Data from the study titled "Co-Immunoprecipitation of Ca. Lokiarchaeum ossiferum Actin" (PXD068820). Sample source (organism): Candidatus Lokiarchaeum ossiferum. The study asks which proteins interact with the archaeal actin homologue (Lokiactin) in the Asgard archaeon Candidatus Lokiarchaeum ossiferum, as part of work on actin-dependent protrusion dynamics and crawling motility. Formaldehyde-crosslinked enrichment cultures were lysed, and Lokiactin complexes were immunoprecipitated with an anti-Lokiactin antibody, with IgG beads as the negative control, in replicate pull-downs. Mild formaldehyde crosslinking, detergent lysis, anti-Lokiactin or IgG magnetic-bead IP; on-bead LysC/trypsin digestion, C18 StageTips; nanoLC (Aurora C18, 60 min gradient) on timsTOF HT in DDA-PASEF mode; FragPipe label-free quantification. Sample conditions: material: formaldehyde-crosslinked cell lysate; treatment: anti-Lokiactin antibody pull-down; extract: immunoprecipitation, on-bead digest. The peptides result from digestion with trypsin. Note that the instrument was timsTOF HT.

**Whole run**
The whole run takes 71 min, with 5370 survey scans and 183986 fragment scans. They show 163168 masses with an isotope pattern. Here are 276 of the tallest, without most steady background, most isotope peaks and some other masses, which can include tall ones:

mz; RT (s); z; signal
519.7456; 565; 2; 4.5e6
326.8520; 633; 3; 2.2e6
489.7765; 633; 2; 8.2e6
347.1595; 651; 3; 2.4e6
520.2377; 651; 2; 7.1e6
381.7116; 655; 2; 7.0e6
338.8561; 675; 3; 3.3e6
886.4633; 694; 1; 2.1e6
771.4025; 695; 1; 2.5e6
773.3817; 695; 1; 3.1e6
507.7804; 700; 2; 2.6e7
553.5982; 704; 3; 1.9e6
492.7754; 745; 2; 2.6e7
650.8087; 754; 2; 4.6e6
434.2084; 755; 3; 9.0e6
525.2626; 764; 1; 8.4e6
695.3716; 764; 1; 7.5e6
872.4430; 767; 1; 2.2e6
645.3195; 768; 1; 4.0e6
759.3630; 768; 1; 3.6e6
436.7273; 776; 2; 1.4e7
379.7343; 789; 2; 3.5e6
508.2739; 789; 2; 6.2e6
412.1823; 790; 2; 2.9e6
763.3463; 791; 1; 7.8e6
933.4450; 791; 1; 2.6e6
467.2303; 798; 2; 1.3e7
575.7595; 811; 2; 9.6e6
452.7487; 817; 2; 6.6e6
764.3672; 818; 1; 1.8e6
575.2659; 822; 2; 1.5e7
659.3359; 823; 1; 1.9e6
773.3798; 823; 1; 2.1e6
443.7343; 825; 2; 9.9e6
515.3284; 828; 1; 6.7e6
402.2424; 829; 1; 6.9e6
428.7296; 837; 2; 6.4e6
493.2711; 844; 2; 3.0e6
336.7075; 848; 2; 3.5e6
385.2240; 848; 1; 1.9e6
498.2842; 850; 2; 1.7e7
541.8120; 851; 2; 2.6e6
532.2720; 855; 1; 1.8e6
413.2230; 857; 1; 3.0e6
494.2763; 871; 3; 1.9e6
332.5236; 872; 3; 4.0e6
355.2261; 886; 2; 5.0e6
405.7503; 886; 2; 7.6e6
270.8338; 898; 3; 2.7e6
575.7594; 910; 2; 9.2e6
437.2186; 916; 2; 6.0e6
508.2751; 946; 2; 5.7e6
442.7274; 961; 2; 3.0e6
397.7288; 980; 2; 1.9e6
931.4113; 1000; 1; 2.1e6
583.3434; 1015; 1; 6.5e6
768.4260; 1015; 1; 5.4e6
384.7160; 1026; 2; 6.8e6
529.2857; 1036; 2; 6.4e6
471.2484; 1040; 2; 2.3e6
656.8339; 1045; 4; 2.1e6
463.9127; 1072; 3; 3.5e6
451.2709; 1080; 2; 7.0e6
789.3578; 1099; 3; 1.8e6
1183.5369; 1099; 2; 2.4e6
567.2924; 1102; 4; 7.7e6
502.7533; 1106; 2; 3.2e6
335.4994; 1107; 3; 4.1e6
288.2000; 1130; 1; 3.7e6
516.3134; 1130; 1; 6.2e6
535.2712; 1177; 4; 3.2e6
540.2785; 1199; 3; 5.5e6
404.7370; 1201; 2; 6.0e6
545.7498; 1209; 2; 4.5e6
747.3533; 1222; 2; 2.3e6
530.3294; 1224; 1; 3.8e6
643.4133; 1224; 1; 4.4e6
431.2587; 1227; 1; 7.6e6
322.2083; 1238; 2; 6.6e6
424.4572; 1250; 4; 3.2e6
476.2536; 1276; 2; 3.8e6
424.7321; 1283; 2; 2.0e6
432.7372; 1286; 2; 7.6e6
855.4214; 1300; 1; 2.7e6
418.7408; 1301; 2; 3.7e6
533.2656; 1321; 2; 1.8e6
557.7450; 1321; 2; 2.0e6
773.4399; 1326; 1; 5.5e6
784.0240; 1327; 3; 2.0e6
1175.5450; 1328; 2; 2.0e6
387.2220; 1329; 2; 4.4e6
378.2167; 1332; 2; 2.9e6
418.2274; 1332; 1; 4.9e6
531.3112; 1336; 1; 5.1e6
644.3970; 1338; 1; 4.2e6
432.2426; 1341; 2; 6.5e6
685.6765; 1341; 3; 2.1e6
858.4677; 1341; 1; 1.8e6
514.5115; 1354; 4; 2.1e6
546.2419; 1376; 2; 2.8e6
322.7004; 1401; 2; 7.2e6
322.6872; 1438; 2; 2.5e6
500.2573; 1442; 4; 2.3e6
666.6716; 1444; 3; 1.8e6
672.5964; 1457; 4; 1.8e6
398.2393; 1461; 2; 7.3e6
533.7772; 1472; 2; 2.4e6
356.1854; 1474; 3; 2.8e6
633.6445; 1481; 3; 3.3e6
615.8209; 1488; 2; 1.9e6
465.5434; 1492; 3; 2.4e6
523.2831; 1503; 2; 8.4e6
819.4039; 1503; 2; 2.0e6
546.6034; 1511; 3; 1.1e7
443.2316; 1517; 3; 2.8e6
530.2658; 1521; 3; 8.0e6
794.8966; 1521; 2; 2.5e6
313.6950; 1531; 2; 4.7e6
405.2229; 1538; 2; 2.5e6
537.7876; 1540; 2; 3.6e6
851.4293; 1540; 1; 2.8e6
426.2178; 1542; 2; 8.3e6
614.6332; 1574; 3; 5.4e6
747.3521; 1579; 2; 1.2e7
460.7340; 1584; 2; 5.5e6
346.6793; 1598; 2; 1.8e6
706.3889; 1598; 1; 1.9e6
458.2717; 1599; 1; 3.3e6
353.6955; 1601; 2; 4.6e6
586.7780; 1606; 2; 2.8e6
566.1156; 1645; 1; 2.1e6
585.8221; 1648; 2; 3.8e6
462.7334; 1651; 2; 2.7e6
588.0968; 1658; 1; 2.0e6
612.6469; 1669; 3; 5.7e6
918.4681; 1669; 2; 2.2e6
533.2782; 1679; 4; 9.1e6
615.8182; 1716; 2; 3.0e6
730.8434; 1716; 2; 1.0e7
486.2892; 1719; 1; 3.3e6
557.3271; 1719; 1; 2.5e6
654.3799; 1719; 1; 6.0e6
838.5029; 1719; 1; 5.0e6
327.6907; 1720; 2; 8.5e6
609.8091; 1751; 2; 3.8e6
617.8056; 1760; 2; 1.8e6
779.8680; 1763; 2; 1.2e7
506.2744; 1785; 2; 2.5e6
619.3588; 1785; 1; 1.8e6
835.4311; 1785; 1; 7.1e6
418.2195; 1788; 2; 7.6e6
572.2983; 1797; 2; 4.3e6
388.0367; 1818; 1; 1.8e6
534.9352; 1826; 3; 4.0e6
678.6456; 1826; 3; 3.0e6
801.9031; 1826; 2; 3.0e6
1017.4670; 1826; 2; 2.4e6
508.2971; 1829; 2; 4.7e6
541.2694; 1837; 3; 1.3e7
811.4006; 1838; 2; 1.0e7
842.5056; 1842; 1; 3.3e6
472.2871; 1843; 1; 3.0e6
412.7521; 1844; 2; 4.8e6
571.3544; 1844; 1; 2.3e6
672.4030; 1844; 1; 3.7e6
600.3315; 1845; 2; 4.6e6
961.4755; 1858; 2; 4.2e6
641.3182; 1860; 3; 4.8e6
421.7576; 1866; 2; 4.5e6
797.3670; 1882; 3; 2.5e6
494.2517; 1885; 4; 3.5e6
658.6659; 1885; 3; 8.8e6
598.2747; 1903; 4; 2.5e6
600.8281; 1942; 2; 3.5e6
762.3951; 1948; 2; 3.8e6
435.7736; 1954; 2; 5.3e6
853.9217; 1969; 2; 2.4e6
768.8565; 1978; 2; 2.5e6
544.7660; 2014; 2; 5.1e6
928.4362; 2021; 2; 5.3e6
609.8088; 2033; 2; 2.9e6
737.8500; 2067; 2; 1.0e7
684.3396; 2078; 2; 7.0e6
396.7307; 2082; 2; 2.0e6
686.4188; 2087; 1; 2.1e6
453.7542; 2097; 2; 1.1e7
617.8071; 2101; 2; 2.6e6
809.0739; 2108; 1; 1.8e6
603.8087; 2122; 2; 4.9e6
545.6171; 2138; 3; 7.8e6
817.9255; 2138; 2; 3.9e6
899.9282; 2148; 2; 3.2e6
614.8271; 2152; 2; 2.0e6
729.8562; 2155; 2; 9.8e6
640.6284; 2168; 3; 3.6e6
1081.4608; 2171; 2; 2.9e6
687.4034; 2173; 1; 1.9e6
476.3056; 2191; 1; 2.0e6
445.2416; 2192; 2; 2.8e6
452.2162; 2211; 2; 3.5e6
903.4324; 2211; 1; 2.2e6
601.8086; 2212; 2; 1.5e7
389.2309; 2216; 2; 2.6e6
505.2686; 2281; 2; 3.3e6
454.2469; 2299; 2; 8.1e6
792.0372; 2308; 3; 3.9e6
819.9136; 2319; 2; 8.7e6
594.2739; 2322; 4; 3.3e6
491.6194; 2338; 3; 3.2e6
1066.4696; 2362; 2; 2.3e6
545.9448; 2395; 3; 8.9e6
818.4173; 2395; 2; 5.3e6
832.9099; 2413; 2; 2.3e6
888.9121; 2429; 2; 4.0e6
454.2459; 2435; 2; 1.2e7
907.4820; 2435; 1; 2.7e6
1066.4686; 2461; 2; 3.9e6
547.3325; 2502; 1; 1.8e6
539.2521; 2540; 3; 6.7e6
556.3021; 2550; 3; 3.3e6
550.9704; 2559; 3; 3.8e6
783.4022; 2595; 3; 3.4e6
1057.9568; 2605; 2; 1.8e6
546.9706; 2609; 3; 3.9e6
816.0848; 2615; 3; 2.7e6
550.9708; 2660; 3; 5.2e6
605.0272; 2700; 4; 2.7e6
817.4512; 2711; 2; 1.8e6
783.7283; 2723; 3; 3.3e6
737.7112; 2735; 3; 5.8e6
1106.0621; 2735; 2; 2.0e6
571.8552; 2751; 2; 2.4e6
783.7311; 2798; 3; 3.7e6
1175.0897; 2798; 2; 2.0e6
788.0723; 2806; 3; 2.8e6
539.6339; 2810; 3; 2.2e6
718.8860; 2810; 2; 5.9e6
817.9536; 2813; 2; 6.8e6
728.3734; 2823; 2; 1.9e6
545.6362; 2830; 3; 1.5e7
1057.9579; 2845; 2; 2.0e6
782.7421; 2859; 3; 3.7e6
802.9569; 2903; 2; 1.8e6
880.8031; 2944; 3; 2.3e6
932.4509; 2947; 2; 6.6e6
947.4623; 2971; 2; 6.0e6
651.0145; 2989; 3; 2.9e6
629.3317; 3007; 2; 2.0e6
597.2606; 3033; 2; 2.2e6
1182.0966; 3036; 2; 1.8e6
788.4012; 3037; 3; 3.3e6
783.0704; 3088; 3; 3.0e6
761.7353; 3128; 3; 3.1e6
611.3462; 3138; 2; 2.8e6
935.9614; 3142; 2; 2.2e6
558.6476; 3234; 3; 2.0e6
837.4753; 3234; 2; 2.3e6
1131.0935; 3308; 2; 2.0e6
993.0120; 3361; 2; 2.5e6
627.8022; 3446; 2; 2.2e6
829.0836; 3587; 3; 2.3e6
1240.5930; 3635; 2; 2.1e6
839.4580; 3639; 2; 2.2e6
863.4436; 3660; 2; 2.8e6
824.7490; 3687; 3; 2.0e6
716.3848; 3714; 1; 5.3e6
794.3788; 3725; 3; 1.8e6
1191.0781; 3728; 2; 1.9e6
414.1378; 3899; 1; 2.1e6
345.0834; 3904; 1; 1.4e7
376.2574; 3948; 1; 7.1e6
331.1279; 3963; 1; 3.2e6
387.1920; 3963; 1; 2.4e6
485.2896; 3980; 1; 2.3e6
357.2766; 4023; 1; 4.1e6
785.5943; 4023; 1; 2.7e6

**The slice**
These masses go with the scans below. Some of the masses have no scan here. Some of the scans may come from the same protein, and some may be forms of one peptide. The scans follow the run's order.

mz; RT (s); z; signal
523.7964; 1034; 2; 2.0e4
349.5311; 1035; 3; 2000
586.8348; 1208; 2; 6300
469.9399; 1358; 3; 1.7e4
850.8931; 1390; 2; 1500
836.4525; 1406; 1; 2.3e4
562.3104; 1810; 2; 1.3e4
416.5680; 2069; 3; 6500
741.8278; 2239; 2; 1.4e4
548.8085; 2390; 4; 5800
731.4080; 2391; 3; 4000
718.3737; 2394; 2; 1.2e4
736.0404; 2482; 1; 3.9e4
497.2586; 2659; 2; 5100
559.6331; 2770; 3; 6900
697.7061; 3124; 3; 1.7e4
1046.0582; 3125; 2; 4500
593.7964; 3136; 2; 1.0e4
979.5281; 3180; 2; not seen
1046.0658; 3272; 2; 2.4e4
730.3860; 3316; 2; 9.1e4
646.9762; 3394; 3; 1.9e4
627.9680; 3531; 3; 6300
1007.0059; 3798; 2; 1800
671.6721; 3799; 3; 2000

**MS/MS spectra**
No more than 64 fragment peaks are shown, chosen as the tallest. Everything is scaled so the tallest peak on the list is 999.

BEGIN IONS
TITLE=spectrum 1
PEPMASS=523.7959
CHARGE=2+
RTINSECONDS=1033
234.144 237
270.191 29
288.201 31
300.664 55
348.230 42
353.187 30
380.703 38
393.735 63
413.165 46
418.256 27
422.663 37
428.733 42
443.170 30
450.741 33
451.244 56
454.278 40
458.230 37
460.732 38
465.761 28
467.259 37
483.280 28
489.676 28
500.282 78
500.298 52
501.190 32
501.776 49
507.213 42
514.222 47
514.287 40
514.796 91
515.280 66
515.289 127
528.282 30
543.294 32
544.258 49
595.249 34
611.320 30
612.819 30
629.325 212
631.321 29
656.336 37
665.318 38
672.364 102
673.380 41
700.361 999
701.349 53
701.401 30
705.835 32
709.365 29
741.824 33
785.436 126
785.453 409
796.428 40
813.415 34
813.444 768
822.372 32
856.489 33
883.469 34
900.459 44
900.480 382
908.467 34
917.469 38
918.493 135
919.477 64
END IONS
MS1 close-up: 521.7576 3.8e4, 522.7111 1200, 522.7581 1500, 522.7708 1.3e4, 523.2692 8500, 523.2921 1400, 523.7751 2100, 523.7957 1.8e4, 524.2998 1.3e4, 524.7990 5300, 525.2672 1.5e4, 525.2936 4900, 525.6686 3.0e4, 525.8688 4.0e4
Possible identities:
1) LREETAISK (99%)
Source protein: Uncharacterized protein (NEF87_001535, A0ABY6HP08)
Annotation: 234.144 [y2] | 270.191 [b2] | 450.741 [b8^2] | 467.259 [y8^2] | 500.282 [a4] | 514.796 [prec-H2O^2] | 515.280 [prec-NH3^2] | 528.282 [b4] | 611.320 [b5-H2O] | 629.325 [b5] | 631.321 [y6-NH3] | 672.364 [a6] | 700.361 [b6] | 785.453 [a7] | 796.428 [b7-NH3] | 813.444 [b7] | 900.480 [b8]

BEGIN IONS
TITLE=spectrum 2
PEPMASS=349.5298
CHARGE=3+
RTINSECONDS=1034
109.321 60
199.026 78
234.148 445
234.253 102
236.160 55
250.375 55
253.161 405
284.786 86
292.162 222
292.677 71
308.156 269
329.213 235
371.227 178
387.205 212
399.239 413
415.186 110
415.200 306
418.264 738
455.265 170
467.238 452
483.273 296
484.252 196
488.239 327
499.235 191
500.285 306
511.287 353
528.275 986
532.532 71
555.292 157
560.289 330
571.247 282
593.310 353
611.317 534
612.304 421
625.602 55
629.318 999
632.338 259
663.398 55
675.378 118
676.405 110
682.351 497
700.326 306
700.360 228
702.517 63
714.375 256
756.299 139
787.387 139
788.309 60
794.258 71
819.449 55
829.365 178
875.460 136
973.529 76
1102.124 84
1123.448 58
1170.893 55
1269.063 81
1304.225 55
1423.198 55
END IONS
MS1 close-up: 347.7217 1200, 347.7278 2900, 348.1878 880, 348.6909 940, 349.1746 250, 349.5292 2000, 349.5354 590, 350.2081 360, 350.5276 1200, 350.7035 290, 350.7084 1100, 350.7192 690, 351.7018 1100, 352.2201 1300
The same neutral mass as scan 1, in a different charge state and at about the same time. The peaks in common include scan 1's b4, b5, b6 and y2.
Possible identities:
1) LREETAISK (90%)
Source protein: Uncharacterized protein (NEF87_001535, A0ABY6HP08)
Annotation: 234.148 [y2] | 253.161 [b2-NH3] | 329.213 [y3-H2O] | 399.239 [b3] | 418.264 [y4] | 500.285 [a4] | 528.275 [b4] | 611.317 [b5-H2O] | 612.304 [b5-NH3] | 629.318 [b5] | 682.351 [b6-H2O] | 700.360 [b6]

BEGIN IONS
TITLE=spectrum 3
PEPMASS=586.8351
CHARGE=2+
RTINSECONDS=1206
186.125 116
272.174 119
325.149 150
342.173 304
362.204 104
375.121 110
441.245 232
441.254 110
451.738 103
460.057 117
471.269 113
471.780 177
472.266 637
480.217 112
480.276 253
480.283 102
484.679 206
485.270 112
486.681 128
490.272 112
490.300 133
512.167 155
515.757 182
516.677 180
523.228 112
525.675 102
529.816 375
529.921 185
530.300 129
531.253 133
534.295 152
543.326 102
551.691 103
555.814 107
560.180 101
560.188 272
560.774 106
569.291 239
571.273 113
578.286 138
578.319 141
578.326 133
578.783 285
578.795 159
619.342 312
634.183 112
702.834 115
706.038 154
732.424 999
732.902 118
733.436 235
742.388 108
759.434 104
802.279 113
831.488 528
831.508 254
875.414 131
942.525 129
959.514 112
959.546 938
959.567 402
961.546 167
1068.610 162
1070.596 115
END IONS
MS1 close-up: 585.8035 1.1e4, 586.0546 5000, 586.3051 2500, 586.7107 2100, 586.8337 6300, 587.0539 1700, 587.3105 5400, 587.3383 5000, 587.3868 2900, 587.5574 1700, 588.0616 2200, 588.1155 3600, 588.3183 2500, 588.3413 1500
Possible identities:
1) NVQVLETNKK (99%)
Source protein: CBM20 domain-containing protein (NEF87_002622, A0ABY6HS43)
Annotation: 186.125 [a2] | 325.149 [b3-NH3] | 342.173 [b3] | 441.245 [b4] | 471.269 [y8-H2O^2] | 480.283 [y8^2] | 490.300 [y4] | 529.816 [y9^2] | 578.319 [prec-NH3^2] | 619.342 [y5] | 732.424 [y6] | 831.488 [y7] | 942.525 [y8-NH3] | 959.546 [y8]

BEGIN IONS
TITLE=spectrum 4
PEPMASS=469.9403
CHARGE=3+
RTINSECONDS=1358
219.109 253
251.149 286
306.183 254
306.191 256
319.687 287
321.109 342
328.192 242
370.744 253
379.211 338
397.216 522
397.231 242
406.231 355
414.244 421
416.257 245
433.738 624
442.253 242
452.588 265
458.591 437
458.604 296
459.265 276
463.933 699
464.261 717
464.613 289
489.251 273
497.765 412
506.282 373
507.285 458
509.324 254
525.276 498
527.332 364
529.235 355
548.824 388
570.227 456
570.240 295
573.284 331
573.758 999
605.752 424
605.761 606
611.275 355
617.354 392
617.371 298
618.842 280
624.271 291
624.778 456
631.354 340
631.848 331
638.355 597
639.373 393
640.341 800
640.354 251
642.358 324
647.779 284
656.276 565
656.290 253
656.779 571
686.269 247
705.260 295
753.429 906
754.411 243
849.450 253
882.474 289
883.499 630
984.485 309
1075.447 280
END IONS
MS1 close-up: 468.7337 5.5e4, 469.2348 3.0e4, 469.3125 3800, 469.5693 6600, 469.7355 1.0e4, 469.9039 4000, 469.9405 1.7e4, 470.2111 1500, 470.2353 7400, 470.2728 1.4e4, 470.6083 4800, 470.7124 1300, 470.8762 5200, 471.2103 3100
Possible identities:
1) KREIQLDQLHK (99%)
Source protein: Butyrate:acetyl-CoA coenzyme A-transferase (NEF87_002049, A0ABY6HTJ0)
Annotation: 319.687 [b5-NH3^2] | 379.211 [int(QLH)] | 397.216 [b3-NH3] | 414.244 [b3] | 433.738 [b7-NH3^2] | 442.253 [b7^2] | 463.933 [prec-H2O^3] | 464.261 [prec-NH3^3] | 497.765 [b8-NH3^2] | 506.282 [b8^2] | 509.324 [b4-H2O] | 527.332 [b4] | 631.354 [b10^2] | 631.848 [y10-NH3^2] | 638.355 [b5-NH3] | 640.341 [y5] | 640.354 [y10^2] | 753.429 [y6] | 883.499 [b7]

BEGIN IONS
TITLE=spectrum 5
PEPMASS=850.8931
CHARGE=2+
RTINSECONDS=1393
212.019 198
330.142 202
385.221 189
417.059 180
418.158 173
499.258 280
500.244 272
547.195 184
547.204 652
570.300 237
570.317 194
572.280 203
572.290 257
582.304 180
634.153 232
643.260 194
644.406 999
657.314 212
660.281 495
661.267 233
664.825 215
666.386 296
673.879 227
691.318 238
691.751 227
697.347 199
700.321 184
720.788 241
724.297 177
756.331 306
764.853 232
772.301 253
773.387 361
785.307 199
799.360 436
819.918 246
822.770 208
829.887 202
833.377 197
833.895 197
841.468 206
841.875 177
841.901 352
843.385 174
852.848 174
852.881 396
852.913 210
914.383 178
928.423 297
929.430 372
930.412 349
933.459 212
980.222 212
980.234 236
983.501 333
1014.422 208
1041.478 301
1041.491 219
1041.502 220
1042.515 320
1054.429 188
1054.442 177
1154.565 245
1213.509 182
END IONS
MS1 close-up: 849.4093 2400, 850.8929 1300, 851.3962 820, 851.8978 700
Possible identities:
1) SSENEIIENDANTHK (99%)
Source protein: CBM20 domain-containing protein (NEF87_002622, A0ABY6HS43)
Annotation: 385.221 [y3] | 418.158 [b4] | 499.258 [y4] | 547.204 [b5] | 570.300 [y5] | 643.260 [b6-NH3] | 660.281 [b6] | 756.331 [b7-NH3] | 799.360 [y7] | 841.875 [prec-H2O^2] | 928.423 [y8] | 1041.491 [y9] | 1154.565 [y10]

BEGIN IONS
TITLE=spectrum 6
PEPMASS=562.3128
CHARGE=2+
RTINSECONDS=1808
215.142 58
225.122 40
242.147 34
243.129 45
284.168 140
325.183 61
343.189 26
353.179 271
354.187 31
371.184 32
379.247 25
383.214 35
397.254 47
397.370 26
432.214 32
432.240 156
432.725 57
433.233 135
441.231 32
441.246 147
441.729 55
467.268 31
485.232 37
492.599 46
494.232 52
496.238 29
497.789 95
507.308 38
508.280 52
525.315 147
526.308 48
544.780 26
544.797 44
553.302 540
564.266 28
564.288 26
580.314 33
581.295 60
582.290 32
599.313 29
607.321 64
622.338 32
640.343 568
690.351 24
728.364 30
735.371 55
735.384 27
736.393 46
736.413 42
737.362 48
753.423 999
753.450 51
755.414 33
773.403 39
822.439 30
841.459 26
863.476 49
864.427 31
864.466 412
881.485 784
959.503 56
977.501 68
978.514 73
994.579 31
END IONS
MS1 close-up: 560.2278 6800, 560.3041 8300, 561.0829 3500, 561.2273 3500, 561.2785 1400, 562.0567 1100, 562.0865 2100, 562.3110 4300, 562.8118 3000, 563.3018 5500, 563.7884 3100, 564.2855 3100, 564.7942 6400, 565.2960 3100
Against scan 4, the neutral mass is about 284.19 Da lighter. The peaks in common include that scan's y5 and y6. Shifted by that mass: scan 4's b7 to 599.313 (b5 here).
Possible identities:
1) EIQLDQLHK (99%)
Source protein: Butyrate:acetyl-CoA coenzyme A-transferase (NEF87_002049, A0ABY6HTJ0)
Annotation: 215.142 [a2] | 225.122 [b2-H2O] | 243.129 [b2] | 284.168 [y2] | 353.179 [b3-H2O] | 379.247 [y3-H2O] | 397.254 [y3] | 432.240 [y7-H2O^2] | 432.725 [y7-NH3^2] | 441.246 [y7^2] | 494.232 [int(DQLH)] | 497.789 [y8^2] | 507.308 [y4-H2O] | 508.280 [y4-NH3] | 525.315 [y4] | 553.302 [prec-H2O^2] | 581.295 [b5-H2O] | 599.313 [b5] | 622.338 [y5-H2O] | 640.343 [y5] | 736.393 [y6-NH3] | 753.423 [y6] | 822.439 [b7-H2O] | 863.476 [y7-H2O] | 864.466 [y7-NH3] | 881.485 [y7] | 959.503 [b8-H2O] | 977.501 [b8] | 994.579 [y8]

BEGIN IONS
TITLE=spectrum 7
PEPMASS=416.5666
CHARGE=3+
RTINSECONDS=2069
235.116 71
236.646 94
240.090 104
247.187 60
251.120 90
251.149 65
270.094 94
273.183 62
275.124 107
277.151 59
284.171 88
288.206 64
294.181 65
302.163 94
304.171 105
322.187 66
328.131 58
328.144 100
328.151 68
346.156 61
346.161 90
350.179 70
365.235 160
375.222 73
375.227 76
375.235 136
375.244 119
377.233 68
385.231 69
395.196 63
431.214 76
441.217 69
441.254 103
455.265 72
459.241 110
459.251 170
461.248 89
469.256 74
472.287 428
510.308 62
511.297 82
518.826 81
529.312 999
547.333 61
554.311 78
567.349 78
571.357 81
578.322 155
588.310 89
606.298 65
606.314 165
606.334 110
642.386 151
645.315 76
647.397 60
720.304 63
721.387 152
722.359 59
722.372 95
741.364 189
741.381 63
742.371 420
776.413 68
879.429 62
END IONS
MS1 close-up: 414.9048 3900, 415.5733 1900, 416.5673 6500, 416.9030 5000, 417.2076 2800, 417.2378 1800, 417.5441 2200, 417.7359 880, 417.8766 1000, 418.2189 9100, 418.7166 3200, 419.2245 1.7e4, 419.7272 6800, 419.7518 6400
Possible identities:
1) HHALFIGPSIR (90%)
Source protein: Butyrate:acetyl-CoA coenzyme A-transferase (NEF87_002049, A0ABY6HTJ0)
Annotation: 236.646 [y4^2] | 275.124 [b2] | 288.206 [y2] | 322.187 [int(HAL)] | 328.151 [b3-H2O] | 346.161 [b3] | 375.235 [y3] | 455.265 [y4-NH3] | 459.251 [b4] | 469.256 [int(HALF)] | 472.287 [y4] | 511.297 [y5-H2O] | 529.312 [y5] | 578.322 [a5] | 588.310 [b5-H2O] | 606.314 [b5] | 642.386 [y6] | 776.413 [b7]

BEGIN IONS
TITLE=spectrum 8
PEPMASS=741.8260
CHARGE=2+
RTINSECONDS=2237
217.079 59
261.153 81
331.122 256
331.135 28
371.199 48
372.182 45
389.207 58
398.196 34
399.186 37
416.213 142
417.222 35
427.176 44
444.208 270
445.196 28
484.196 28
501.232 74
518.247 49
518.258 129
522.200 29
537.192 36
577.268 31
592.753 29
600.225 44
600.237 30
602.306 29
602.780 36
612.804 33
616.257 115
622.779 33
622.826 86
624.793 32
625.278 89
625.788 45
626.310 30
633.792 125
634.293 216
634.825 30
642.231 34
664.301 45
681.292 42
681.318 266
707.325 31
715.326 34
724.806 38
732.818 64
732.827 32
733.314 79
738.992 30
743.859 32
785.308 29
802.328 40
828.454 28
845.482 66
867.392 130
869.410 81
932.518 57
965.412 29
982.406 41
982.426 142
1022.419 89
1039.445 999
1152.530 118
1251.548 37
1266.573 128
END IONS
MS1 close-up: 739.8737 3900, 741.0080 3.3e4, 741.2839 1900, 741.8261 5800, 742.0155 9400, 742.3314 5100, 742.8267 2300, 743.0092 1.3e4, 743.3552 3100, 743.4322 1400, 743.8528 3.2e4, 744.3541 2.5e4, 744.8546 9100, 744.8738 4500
Possible identities:
1) SENLGDWYEQNK (99%)
Source protein: Butyrate:acetyl-CoA coenzyme A-transferase (NEF87_002049, A0ABY6HTJ0)
Annotation: 217.079 [b2] | 261.153 [y2] | 331.122 [b3] | 372.182 [y3-NH3] | 389.207 [y3] | 416.213 [a4] | 427.176 [b4-NH3] | 444.208 [b4] | 484.196 [b5-NH3] | 501.232 [b5] | 518.258 [y4] | 522.200 [int(GDWY)] | 616.257 [b6] | 624.793 [y10-H2O^2] | 625.278 [y10-NH3^2] | 633.792 [y10^2] | 664.301 [y5-NH3] | 681.318 [y5] | 732.827 [prec-H2O^2] | 733.314 [prec-NH3^2] | 785.308 [b7-NH3] | 802.328 [b7] | 867.392 [y6] | 965.412 [b8] | 982.426 [y7] | 1022.419 [y8-NH3] | 1039.445 [y8] | 1152.530 [y9] | 1266.573 [y10]

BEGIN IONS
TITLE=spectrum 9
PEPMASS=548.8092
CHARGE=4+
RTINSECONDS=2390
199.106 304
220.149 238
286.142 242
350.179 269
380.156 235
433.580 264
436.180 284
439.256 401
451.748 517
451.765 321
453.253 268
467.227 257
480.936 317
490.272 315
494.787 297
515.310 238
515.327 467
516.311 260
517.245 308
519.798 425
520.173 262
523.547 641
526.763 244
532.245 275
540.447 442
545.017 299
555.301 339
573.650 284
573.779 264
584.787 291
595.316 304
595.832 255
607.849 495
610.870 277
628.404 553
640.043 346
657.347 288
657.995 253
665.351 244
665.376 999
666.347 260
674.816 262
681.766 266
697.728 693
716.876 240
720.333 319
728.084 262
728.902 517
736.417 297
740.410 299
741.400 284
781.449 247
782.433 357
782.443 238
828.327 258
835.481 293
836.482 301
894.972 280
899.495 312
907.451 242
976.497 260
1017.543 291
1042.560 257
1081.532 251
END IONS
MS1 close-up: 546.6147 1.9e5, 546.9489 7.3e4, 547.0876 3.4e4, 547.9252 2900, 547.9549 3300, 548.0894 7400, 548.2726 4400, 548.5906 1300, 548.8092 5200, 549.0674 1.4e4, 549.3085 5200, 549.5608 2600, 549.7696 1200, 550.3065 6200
Possible identities:
1) TPPVELVKDPVDHHLPASLK (90%)
Source protein: Uncharacterized protein (NEF87_001535, A0ABY6HP08)
Annotation: 199.106 [b2] | 439.256 [int(PVEL)] | 451.765 [y8^2] | 490.272 [b9^2] | 515.327 [y5] | 523.547 [y19^4] | 628.404 [y6] | 665.376 [y18^3] | 697.728 [y19^3] | 728.902 [y13^2] | 736.417 [b7] | 899.495 [y16^2] | 1017.543 [y9]

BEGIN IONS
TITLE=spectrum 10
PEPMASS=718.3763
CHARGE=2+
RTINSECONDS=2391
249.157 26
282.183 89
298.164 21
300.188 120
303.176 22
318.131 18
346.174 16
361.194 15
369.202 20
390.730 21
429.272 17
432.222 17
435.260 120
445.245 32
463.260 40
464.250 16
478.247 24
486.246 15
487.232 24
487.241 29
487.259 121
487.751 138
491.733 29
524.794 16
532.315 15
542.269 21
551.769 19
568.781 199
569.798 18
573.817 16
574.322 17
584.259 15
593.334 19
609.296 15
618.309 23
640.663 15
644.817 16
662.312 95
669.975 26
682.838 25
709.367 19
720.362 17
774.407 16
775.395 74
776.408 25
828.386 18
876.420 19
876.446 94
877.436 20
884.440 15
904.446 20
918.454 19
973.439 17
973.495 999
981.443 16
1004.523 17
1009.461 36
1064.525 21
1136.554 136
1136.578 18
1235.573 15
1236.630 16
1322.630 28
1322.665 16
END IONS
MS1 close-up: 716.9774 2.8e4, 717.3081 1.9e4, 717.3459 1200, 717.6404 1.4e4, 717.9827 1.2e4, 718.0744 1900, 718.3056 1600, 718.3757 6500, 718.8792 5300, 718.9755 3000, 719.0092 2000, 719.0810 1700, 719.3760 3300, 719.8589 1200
Possible identities:
1) LSVYPTLTEEQR (99%)
Source protein: Uncharacterized protein (NEF87_001535, A0ABY6HP08)
Annotation: 282.183 [b3-H2O] | 300.188 [b3] | 303.176 [y2] | 432.222 [y3] | 435.260 [a4] | 445.245 [b4-H2O] | 463.260 [b4] | 478.247 [y8-H2O^2] | 487.259 [y8^2] | 568.781 [y9^2] | 618.309 [y10^2] | 662.312 [y5] | 709.367 [prec-H2O^2] | 775.395 [y6] | 876.446 [y7] | 973.495 [y8] | 1004.523 [b9] | 1136.554 [y9] | 1322.665 [y11]

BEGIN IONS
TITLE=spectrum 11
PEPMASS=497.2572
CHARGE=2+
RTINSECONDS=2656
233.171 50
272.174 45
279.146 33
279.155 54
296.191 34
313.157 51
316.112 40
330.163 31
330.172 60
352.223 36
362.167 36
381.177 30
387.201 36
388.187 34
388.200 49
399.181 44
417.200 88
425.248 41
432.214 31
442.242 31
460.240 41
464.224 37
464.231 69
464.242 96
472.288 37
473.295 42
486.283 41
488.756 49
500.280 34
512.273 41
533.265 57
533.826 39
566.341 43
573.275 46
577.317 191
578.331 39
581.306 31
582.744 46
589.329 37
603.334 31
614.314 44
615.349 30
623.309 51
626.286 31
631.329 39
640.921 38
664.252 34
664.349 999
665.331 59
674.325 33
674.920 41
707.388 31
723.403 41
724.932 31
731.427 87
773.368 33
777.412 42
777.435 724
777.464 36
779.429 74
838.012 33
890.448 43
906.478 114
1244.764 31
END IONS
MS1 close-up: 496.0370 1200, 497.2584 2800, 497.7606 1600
Possible identities:
1) SEISIWMK (99%)
Source protein: Uncharacterized protein (NEF87_001535, A0ABY6HP08)
Annotation: 330.163 [b3] | 387.201 [int(SIW)] | 417.200 [b4] | 464.231 [y3] | 512.273 [b5-H2O] | 577.317 [y4] | 664.349 [y5] | 777.435 [y6] | 906.478 [y7]

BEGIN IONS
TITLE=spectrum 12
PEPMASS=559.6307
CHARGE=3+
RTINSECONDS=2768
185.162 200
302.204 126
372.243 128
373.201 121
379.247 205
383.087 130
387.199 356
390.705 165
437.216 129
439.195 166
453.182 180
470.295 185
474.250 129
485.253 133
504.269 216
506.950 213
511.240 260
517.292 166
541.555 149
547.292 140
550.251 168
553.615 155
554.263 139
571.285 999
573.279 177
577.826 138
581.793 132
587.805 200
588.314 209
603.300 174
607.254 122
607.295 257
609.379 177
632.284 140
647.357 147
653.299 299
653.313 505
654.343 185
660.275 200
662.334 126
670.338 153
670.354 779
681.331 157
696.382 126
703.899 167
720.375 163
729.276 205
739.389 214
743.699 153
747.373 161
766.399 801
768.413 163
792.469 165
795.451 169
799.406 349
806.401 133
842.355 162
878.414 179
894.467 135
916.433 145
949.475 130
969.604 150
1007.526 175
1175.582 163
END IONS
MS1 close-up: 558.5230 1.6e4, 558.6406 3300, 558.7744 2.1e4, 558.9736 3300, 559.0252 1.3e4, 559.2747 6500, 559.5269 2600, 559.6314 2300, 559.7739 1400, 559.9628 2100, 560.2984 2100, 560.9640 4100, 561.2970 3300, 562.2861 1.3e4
Possible identities:
1) MHVDVALIQVSPPDR (90%)
Source protein: Butyrate:acetyl-CoA coenzyme A-transferase (NEF87_002049, A0ABY6HTJ0)
Annotation: 387.199 [y3] | 390.705 [y7-H2O^2] | 504.269 [b9^2] | 554.263 [y5-NH3] | 571.285 [y5] | 588.314 [b11-H2O^2] | 653.313 [b6] | 670.354 [y6] | 696.382 [y13-NH3^2] | 766.399 [b7] | 894.467 [y8-NH3] | 1007.526 [b9]

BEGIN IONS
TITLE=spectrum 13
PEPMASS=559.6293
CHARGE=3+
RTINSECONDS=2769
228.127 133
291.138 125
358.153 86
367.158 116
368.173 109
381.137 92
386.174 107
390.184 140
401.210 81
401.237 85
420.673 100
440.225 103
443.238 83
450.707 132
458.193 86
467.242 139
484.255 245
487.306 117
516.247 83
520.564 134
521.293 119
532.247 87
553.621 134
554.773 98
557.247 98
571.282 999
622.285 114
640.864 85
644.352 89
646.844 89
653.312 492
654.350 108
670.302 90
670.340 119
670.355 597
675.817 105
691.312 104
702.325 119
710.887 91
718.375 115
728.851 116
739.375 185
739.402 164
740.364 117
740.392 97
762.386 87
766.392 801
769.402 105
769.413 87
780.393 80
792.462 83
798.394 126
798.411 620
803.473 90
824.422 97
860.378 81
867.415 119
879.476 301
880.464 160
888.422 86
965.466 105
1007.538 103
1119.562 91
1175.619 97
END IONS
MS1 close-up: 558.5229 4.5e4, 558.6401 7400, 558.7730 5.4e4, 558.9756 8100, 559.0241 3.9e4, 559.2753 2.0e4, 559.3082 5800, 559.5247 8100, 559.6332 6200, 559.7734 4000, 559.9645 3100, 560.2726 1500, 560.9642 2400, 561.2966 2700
Same precursor as scan 12 and at about the same time. Shared peaks include that scan's b6, b7, b9, y5 and y6.
Possible identities:
1) MHVDVALIQVSPPDR (99%)
Source protein: Butyrate:acetyl-CoA coenzyme A-transferase (NEF87_002049, A0ABY6HTJ0)
Annotation: 368.173 [b3] | 484.255 [y4] | 553.621 [prec-H2O^3] | 571.282 [y5] | 646.844 [y12-NH3^2] | 653.312 [b6] | 670.355 [y6] | 766.392 [b7] | 780.393 [y7-H2O] | 798.411 [y7] | 879.476 [b8] | 1007.538 [b9] | 1175.619 [b11-H2O]

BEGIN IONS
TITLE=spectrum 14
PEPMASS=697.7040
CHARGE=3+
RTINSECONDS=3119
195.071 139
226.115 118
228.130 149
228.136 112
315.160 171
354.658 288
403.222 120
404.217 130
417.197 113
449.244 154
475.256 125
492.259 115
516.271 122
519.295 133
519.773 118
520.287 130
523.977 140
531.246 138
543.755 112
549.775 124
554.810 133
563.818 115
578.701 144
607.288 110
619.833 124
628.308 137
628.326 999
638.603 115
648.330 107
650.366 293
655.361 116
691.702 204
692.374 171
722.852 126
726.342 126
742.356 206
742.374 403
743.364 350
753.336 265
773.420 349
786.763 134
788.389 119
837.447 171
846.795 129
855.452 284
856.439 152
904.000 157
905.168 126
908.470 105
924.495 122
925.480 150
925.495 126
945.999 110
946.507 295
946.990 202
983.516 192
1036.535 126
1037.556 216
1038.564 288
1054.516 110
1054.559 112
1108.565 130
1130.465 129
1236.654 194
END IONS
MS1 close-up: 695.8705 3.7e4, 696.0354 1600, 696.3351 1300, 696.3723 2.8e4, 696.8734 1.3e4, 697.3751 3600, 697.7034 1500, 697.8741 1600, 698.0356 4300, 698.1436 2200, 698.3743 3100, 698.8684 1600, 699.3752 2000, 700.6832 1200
Possible identities:
1) TVTDVAHTVIAQINPQMPR (99%)
Source protein: Butyrate:acetyl-CoA coenzyme A-transferase (NEF87_002049, A0ABY6HTJ0)
Annotation: 417.197 [b4] | 492.259 [y8^2] | 516.271 [b5] | 519.295 [b10^2] | 554.810 [b11^2] | 628.326 [y5] | 691.702 [prec-H2O^3] | 742.374 [y6] | 855.452 [y7] | 924.495 [b9] | 925.495 [b9 13C] | 945.999 [y17^2] | 983.516 [y8] | 1037.556 [b10] | 1054.559 [y9] | 1236.654 [b12]

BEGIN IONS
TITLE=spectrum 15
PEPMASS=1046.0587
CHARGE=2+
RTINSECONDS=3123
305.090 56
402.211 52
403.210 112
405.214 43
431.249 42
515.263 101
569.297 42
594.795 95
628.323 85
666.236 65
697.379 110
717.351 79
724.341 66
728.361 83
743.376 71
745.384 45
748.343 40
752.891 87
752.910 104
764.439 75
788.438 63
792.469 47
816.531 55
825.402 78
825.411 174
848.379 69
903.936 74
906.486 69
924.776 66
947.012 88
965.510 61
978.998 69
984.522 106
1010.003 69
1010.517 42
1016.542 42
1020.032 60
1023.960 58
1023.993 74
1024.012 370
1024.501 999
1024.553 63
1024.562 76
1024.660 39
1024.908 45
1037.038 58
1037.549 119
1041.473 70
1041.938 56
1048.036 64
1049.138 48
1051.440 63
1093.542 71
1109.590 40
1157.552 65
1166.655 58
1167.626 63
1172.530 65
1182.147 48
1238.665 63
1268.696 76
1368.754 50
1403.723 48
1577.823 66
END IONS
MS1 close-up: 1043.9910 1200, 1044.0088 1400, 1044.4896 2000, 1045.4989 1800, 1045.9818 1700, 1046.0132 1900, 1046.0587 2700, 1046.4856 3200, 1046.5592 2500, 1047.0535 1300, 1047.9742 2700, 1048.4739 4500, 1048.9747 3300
Possible identities:
1) TVTDVAHTVIAQINPQMPR (90%)
Source protein: Butyrate:acetyl-CoA coenzyme A-transferase (NEF87_002049, A0ABY6HTJ0)
Annotation: 403.210 [y3] | 569.297 [b6-H2O] | 628.323 [y5] | 752.910 [y13^2] | 788.438 [y14^2] | 825.411 [b8] | 1037.038 [prec-H2O^2] | 1037.549 [b10] | 1167.626 [y10]

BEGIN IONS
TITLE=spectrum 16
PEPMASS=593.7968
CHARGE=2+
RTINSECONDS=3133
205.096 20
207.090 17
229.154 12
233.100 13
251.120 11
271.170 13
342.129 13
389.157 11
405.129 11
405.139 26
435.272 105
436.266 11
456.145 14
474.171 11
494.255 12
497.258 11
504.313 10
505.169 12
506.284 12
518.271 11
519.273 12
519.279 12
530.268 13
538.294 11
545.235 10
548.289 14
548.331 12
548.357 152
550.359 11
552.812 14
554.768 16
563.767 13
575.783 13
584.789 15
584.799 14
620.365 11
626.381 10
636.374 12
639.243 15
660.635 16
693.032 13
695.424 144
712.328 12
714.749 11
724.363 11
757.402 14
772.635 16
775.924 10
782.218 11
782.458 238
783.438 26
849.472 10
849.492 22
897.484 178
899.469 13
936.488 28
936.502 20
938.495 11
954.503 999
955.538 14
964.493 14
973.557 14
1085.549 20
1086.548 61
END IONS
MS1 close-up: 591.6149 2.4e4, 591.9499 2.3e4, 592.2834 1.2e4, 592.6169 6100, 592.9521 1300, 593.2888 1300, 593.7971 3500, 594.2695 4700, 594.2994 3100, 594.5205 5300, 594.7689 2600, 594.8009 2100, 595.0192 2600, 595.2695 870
Possible identities:
1) TMGDSFIFIR (99%)
Source protein: Butyrate:acetyl-CoA coenzyme A-transferase (NEF87_002049, A0ABY6HTJ0)
Annotation: 405.139 [b4] | 435.272 [y3] | 474.171 [b5-H2O] | 548.357 [y4] | 584.799 [prec-H2O^2] | 639.243 [b6] | 695.424 [y5] | 782.458 [y6] | 897.484 [y7] | 936.488 [y8-H2O] | 954.503 [y8] | 1085.549 [y9]

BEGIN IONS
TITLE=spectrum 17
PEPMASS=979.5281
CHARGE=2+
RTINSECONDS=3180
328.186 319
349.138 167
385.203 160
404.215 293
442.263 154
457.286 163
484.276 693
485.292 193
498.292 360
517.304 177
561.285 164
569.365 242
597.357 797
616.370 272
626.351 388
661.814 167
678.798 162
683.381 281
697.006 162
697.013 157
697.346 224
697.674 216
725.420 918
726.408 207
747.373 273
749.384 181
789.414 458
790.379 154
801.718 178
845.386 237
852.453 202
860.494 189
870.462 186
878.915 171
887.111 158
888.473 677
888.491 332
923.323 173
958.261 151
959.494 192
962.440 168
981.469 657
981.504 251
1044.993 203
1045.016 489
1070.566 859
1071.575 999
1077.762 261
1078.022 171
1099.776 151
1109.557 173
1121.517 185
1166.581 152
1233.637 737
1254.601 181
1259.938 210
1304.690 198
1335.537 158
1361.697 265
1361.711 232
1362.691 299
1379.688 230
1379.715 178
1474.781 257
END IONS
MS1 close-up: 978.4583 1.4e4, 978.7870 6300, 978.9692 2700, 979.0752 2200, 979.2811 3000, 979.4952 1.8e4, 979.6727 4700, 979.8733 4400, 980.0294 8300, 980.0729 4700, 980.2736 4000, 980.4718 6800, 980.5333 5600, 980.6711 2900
Possible identities:
1) VGVEVLGAYPEEVVIQEK (99%)
Source protein: Uncharacterized protein (NEF87_001535, A0ABY6HP08)
Annotation: 328.186 [int(VEV)] | 385.203 [b4] | 404.215 [y3] | 484.276 [b5] | 517.304 [y4] | 569.365 [a6] | 597.357 [b6] | 616.370 [y5] | 725.420 [b8] | 860.494 [a9] | 870.462 [b9-H2O] | 888.491 [b9] | 1070.566 [y9] | 1071.575 [y9 13C] | 1233.637 [y10] | 1304.690 [y11] | 1361.697 [y12] | 1362.691 [y12 13C] | 1474.781 [y13]

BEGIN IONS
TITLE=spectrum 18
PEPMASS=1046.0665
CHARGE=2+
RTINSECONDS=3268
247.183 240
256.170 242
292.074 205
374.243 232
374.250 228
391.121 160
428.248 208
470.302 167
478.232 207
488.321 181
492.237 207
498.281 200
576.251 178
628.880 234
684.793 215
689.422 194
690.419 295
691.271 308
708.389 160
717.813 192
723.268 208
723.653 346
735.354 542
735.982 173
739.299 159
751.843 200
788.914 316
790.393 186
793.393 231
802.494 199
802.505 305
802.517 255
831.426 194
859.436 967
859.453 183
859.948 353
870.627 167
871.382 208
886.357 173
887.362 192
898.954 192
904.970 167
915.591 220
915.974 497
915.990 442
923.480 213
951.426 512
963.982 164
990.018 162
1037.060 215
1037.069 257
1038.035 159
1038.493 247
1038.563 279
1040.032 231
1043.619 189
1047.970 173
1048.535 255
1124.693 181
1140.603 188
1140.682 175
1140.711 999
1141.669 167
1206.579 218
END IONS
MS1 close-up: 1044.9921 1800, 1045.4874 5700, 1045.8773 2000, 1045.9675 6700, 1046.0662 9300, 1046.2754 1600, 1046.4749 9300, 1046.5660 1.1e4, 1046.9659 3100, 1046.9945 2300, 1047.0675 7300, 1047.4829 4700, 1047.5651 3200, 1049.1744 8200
Possible identities:
1) IFIGSGC(+57.02)SEPQILTTQLVK (90%)
Source protein: Butyrate:acetyl-CoA coenzyme A-transferase (NEF87_002049, A0ABY6HTJ0)
Annotation: 374.243 [b3] | 470.302 [y4-NH3] | 689.422 [y6] | 735.354 [b7] | 802.505 [y7] | 859.436 [y16^2] | 915.591 [y8] | 915.990 [y17^2] | 951.426 [b9] | 1037.060 [prec-H2O^2] | 1140.711 [y10]

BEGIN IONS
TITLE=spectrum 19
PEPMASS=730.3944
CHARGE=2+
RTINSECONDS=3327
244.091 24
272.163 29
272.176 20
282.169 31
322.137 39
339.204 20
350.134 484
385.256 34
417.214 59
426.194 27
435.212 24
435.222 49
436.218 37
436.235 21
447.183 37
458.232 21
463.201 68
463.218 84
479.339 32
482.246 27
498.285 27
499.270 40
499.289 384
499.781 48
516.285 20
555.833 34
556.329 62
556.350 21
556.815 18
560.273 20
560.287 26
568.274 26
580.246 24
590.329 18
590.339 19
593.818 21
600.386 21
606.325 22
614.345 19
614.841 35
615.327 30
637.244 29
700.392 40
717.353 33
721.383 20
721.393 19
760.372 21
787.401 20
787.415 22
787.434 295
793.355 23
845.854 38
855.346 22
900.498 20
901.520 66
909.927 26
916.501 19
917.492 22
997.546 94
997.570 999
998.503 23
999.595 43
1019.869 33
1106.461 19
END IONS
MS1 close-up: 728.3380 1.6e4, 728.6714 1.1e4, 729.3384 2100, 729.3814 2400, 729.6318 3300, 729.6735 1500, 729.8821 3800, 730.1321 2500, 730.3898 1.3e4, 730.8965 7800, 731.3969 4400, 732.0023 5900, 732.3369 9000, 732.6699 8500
Possible identities:
1) ADYIPISLSDIPR (99%)
Source protein: Butyrate:acetyl-CoA coenzyme A-transferase (NEF87_002049, A0ABY6HTJ0)
Annotation: 272.176 [y2] | 322.137 [a3] | 350.134 [b3] | 385.256 [y3] | 435.222 [a4] | 463.218 [b4] | 499.289 [y9^2] | 555.833 [y10^2] | 560.273 [b5] | 700.392 [y6] | 721.393 [prec-H2O^2] | 787.434 [y7] | 997.570 [y9]

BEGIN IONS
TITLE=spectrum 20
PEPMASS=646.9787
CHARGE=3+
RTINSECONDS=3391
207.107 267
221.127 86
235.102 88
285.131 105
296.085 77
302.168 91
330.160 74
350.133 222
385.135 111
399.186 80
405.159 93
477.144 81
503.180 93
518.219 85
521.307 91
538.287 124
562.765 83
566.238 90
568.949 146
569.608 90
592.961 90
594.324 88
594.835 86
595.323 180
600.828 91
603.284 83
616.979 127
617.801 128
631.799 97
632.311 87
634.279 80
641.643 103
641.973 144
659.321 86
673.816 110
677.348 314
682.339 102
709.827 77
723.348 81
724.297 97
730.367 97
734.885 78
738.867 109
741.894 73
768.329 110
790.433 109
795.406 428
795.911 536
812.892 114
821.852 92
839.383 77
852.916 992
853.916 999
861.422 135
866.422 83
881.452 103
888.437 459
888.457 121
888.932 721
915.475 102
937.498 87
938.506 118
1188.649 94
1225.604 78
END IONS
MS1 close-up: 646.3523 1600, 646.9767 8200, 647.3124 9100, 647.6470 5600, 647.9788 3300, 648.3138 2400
Possible identities:
1) YADC(+57.02)EIIHFLTLSDNK (99%)
Source protein: Butyrate:acetyl-CoA coenzyme A-transferase (NEF87_002049, A0ABY6HTJ0)
Annotation: 350.133 [b3] | 568.949 [y14^3] | 594.324 [y10^2] | 631.799 [b10^2] | 677.348 [y6] | 738.867 [b12^2] | 790.433 [y7] | 795.406 [y13^2] | 795.911 [y13^2 13C] | 852.916 [y14^2] | 888.437 [y15^2] | 888.932 [y15^2 13C] | 937.498 [y8]

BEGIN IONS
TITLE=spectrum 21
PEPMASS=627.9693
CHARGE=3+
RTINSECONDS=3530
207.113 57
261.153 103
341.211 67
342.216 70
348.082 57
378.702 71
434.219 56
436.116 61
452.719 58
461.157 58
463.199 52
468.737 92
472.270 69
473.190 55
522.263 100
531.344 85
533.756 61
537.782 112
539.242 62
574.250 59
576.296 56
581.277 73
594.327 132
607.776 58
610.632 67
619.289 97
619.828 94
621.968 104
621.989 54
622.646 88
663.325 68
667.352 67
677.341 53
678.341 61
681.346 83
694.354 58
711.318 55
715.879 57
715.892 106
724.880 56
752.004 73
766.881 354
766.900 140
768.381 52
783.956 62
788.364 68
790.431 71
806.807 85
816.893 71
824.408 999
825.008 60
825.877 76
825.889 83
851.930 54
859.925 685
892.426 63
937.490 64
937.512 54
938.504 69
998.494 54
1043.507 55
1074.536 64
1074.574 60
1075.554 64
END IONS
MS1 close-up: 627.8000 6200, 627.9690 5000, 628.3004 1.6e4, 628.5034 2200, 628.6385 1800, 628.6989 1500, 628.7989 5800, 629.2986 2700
Relative to scan 20, this peptide measures about 57.03 Da lighter. Recurring here: that scan's y6, y7, y8 and y10^2. Moved by the same mass, divided by the ion's charge: that scan's y13^2 to 766.900, y14^2 to 824.408, y15^2 to 859.925.
Possible identities:
1) YADCEIIHFLTLSDNK (99%)
Source protein: Butyrate:acetyl-CoA coenzyme A-transferase (NEF87_002049, A0ABY6HTJ0)
Annotation: 207.113 [a2] | 261.153 [y2] | 537.782 [y9^2] | 576.296 [y5] | 594.327 [y10^2] | 621.968 [prec-H2O^3] | 677.341 [y6] | 766.900 [y13^2] | 790.431 [y7] | 824.408 [y14^2] | 859.925 [y15^2] | 937.490 [y8] | 1074.574 [y9]

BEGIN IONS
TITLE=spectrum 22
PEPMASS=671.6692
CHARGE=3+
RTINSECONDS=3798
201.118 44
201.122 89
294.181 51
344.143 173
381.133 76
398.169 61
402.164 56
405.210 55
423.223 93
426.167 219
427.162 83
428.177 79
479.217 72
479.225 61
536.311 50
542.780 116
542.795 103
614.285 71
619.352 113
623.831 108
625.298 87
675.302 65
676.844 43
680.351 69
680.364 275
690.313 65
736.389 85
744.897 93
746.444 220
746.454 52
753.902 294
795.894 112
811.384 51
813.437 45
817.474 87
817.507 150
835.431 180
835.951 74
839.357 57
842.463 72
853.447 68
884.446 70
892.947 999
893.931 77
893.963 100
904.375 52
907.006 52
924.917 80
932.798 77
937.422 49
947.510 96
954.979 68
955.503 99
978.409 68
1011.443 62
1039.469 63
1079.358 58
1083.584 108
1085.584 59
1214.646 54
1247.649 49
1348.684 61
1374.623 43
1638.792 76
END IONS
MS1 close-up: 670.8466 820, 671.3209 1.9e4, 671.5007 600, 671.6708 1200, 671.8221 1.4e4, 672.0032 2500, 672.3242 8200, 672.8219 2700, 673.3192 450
Possible identities:
1) DIDYFIYHEAPLIEFK (99%)
Source protein: Butyrate:acetyl-CoA coenzyme A-transferase (NEF87_002049, A0ABY6HTJ0)
Annotation: 201.122 [a2] | 294.181 [y2] | 344.143 [b3] | 405.210 [y3-H2O] | 423.223 [y3] | 426.167 [int(DYF)] | 536.311 [y4] | 623.831 [y10^2] | 680.364 [y11^2] | 744.897 [y12-H2O^2] | 746.444 [y6] | 753.902 [y12^2] | 795.894 [b13^2] | 817.474 [y7] | 835.431 [y13^2] | 884.446 [y14-NH3^2] | 892.947 [y14^2] | 1083.584 [y9]

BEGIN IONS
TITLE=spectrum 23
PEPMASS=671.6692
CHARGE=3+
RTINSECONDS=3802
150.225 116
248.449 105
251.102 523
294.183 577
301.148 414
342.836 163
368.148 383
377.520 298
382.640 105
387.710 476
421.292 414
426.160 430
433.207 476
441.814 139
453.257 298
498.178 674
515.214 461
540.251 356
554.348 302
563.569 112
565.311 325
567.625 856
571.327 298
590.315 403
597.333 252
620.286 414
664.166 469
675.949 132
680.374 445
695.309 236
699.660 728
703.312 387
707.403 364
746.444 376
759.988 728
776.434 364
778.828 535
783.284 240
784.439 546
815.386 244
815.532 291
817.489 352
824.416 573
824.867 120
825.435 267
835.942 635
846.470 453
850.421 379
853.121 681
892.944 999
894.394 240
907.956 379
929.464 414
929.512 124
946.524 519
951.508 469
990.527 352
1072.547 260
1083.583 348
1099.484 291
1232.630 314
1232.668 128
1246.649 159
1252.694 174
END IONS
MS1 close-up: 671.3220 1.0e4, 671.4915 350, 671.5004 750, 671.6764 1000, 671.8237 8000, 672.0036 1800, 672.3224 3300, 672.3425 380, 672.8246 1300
The same precursor as scan 22 and at about the same time. Shared peaks include scan 22's y2, y6, y7, y9, y11^2 and y14^2.
Possible identities:
1) DIDYFIYHEAPLIEFK (99%)
Source protein: Butyrate:acetyl-CoA coenzyme A-transferase (NEF87_002049, A0ABY6HTJ0)
Annotation: 294.183 [y2] | 680.374 [y11^2] | 746.444 [y6] | 817.489 [y7] | 892.944 [y14^2] | 929.512 [y8-NH3] | 946.524 [y8] | 1083.583 [y9] | 1246.649 [y10]

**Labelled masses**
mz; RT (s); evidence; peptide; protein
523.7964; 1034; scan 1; LREETAISK; Uncharacterized protein (A0ABY6HP08)
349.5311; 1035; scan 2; LREETAISK; Uncharacterized protein (A0ABY6HP08)
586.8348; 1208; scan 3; NVQVLETNKK; CBM20 domain-containing protein (A0ABY6HS43)
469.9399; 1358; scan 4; KREIQLDQLHK; Butyrate:acetyl-CoA coenzyme A-transferase (A0ABY6HTJ0)
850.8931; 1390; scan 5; SSENEIIENDANTHK; CBM20 domain-containing protein (A0ABY6HS43)
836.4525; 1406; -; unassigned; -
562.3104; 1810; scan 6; EIQLDQLHK; Butyrate:acetyl-CoA coenzyme A-transferase (A0ABY6HTJ0)
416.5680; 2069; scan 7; HHALFIGPSIR; Butyrate:acetyl-CoA coenzyme A-transferase (A0ABY6HTJ0)
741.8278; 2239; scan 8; SENLGDWYEQNK; Butyrate:acetyl-CoA coenzyme A-transferase (A0ABY6HTJ0)
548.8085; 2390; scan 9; TPPVELVKDPVDHHLPASLK; Uncharacterized protein (A0ABY6HP08)
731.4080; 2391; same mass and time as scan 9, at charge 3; TPPVELVKDPVDHHLPASLK; Uncharacterized protein (A0ABY6HP08)
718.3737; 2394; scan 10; LSVYPTLTEEQR; Uncharacterized protein (A0ABY6HP08)
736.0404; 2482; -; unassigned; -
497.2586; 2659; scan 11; SEISIWMK; Uncharacterized protein (A0ABY6HP08)
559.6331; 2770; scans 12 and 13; MHVDVALIQVSPPDR; Butyrate:acetyl-CoA coenzyme A-transferase (A0ABY6HTJ0)
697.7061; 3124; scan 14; TVTDVAHTVIAQINPQMPR; Butyrate:acetyl-CoA coenzyme A-transferase (A0ABY6HTJ0)
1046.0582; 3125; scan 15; TVTDVAHTVIAQINPQMPR; Butyrate:acetyl-CoA coenzyme A-transferase (A0ABY6HTJ0)
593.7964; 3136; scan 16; TMGDSFIFIR; Butyrate:acetyl-CoA coenzyme A-transferase (A0ABY6HTJ0)
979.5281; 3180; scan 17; VGVEVLGAYPEEVVIQEK; Uncharacterized protein (A0ABY6HP08)
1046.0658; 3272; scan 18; IFIGSGC(+57.02)SEPQILTTQLVK; Butyrate:acetyl-CoA coenzyme A-transferase (A0ABY6HTJ0)
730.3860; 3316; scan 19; ADYIPISLSDIPR; Butyrate:acetyl-CoA coenzyme A-transferase (A0ABY6HTJ0)
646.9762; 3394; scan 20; YADC(+57.02)EIIHFLTLSDNK; Butyrate:acetyl-CoA coenzyme A-transferase (A0ABY6HTJ0)
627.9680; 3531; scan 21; YADCEIIHFLTLSDNK; Butyrate:acetyl-CoA coenzyme A-transferase (A0ABY6HTJ0)
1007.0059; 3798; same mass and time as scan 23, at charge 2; DIDYFIYHEAPLIEFK; Butyrate:acetyl-CoA coenzyme A-transferase (A0ABY6HTJ0)
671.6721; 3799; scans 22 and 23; DIDYFIYHEAPLIEFK; Butyrate:acetyl-CoA coenzyme A-transferase (A0ABY6HTJ0)

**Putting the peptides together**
- Scans 1, 2, 9, 10, 11 and 17: 5 peptides of Uncharacterized protein (NEF87_001535, A0ABY6HP08). These scans cover residues 14-31, 115-126, 143-159 and 206-225 of its 377 residues.
- Scans 3 and 5: 2 peptides of CBM20 domain-containing protein (NEF87_002622, A0ABY6HS43). These scans cover residues 168-182 and 252-261 of its 283 residues.
- Scans 4, 6, 7, 8, 12, 13, 14, 15, 16, 18, 19, 20, 21, 22 and 23: 11 peptides of Butyrate:acetyl-CoA coenzyme A-transferase (NEF87_002049, A0ABY6HTJ0). These scans cover residues 6-28, 36-54, 59-74, 86-96, 104-116, 123-137 and 152-196 of its 642 residues.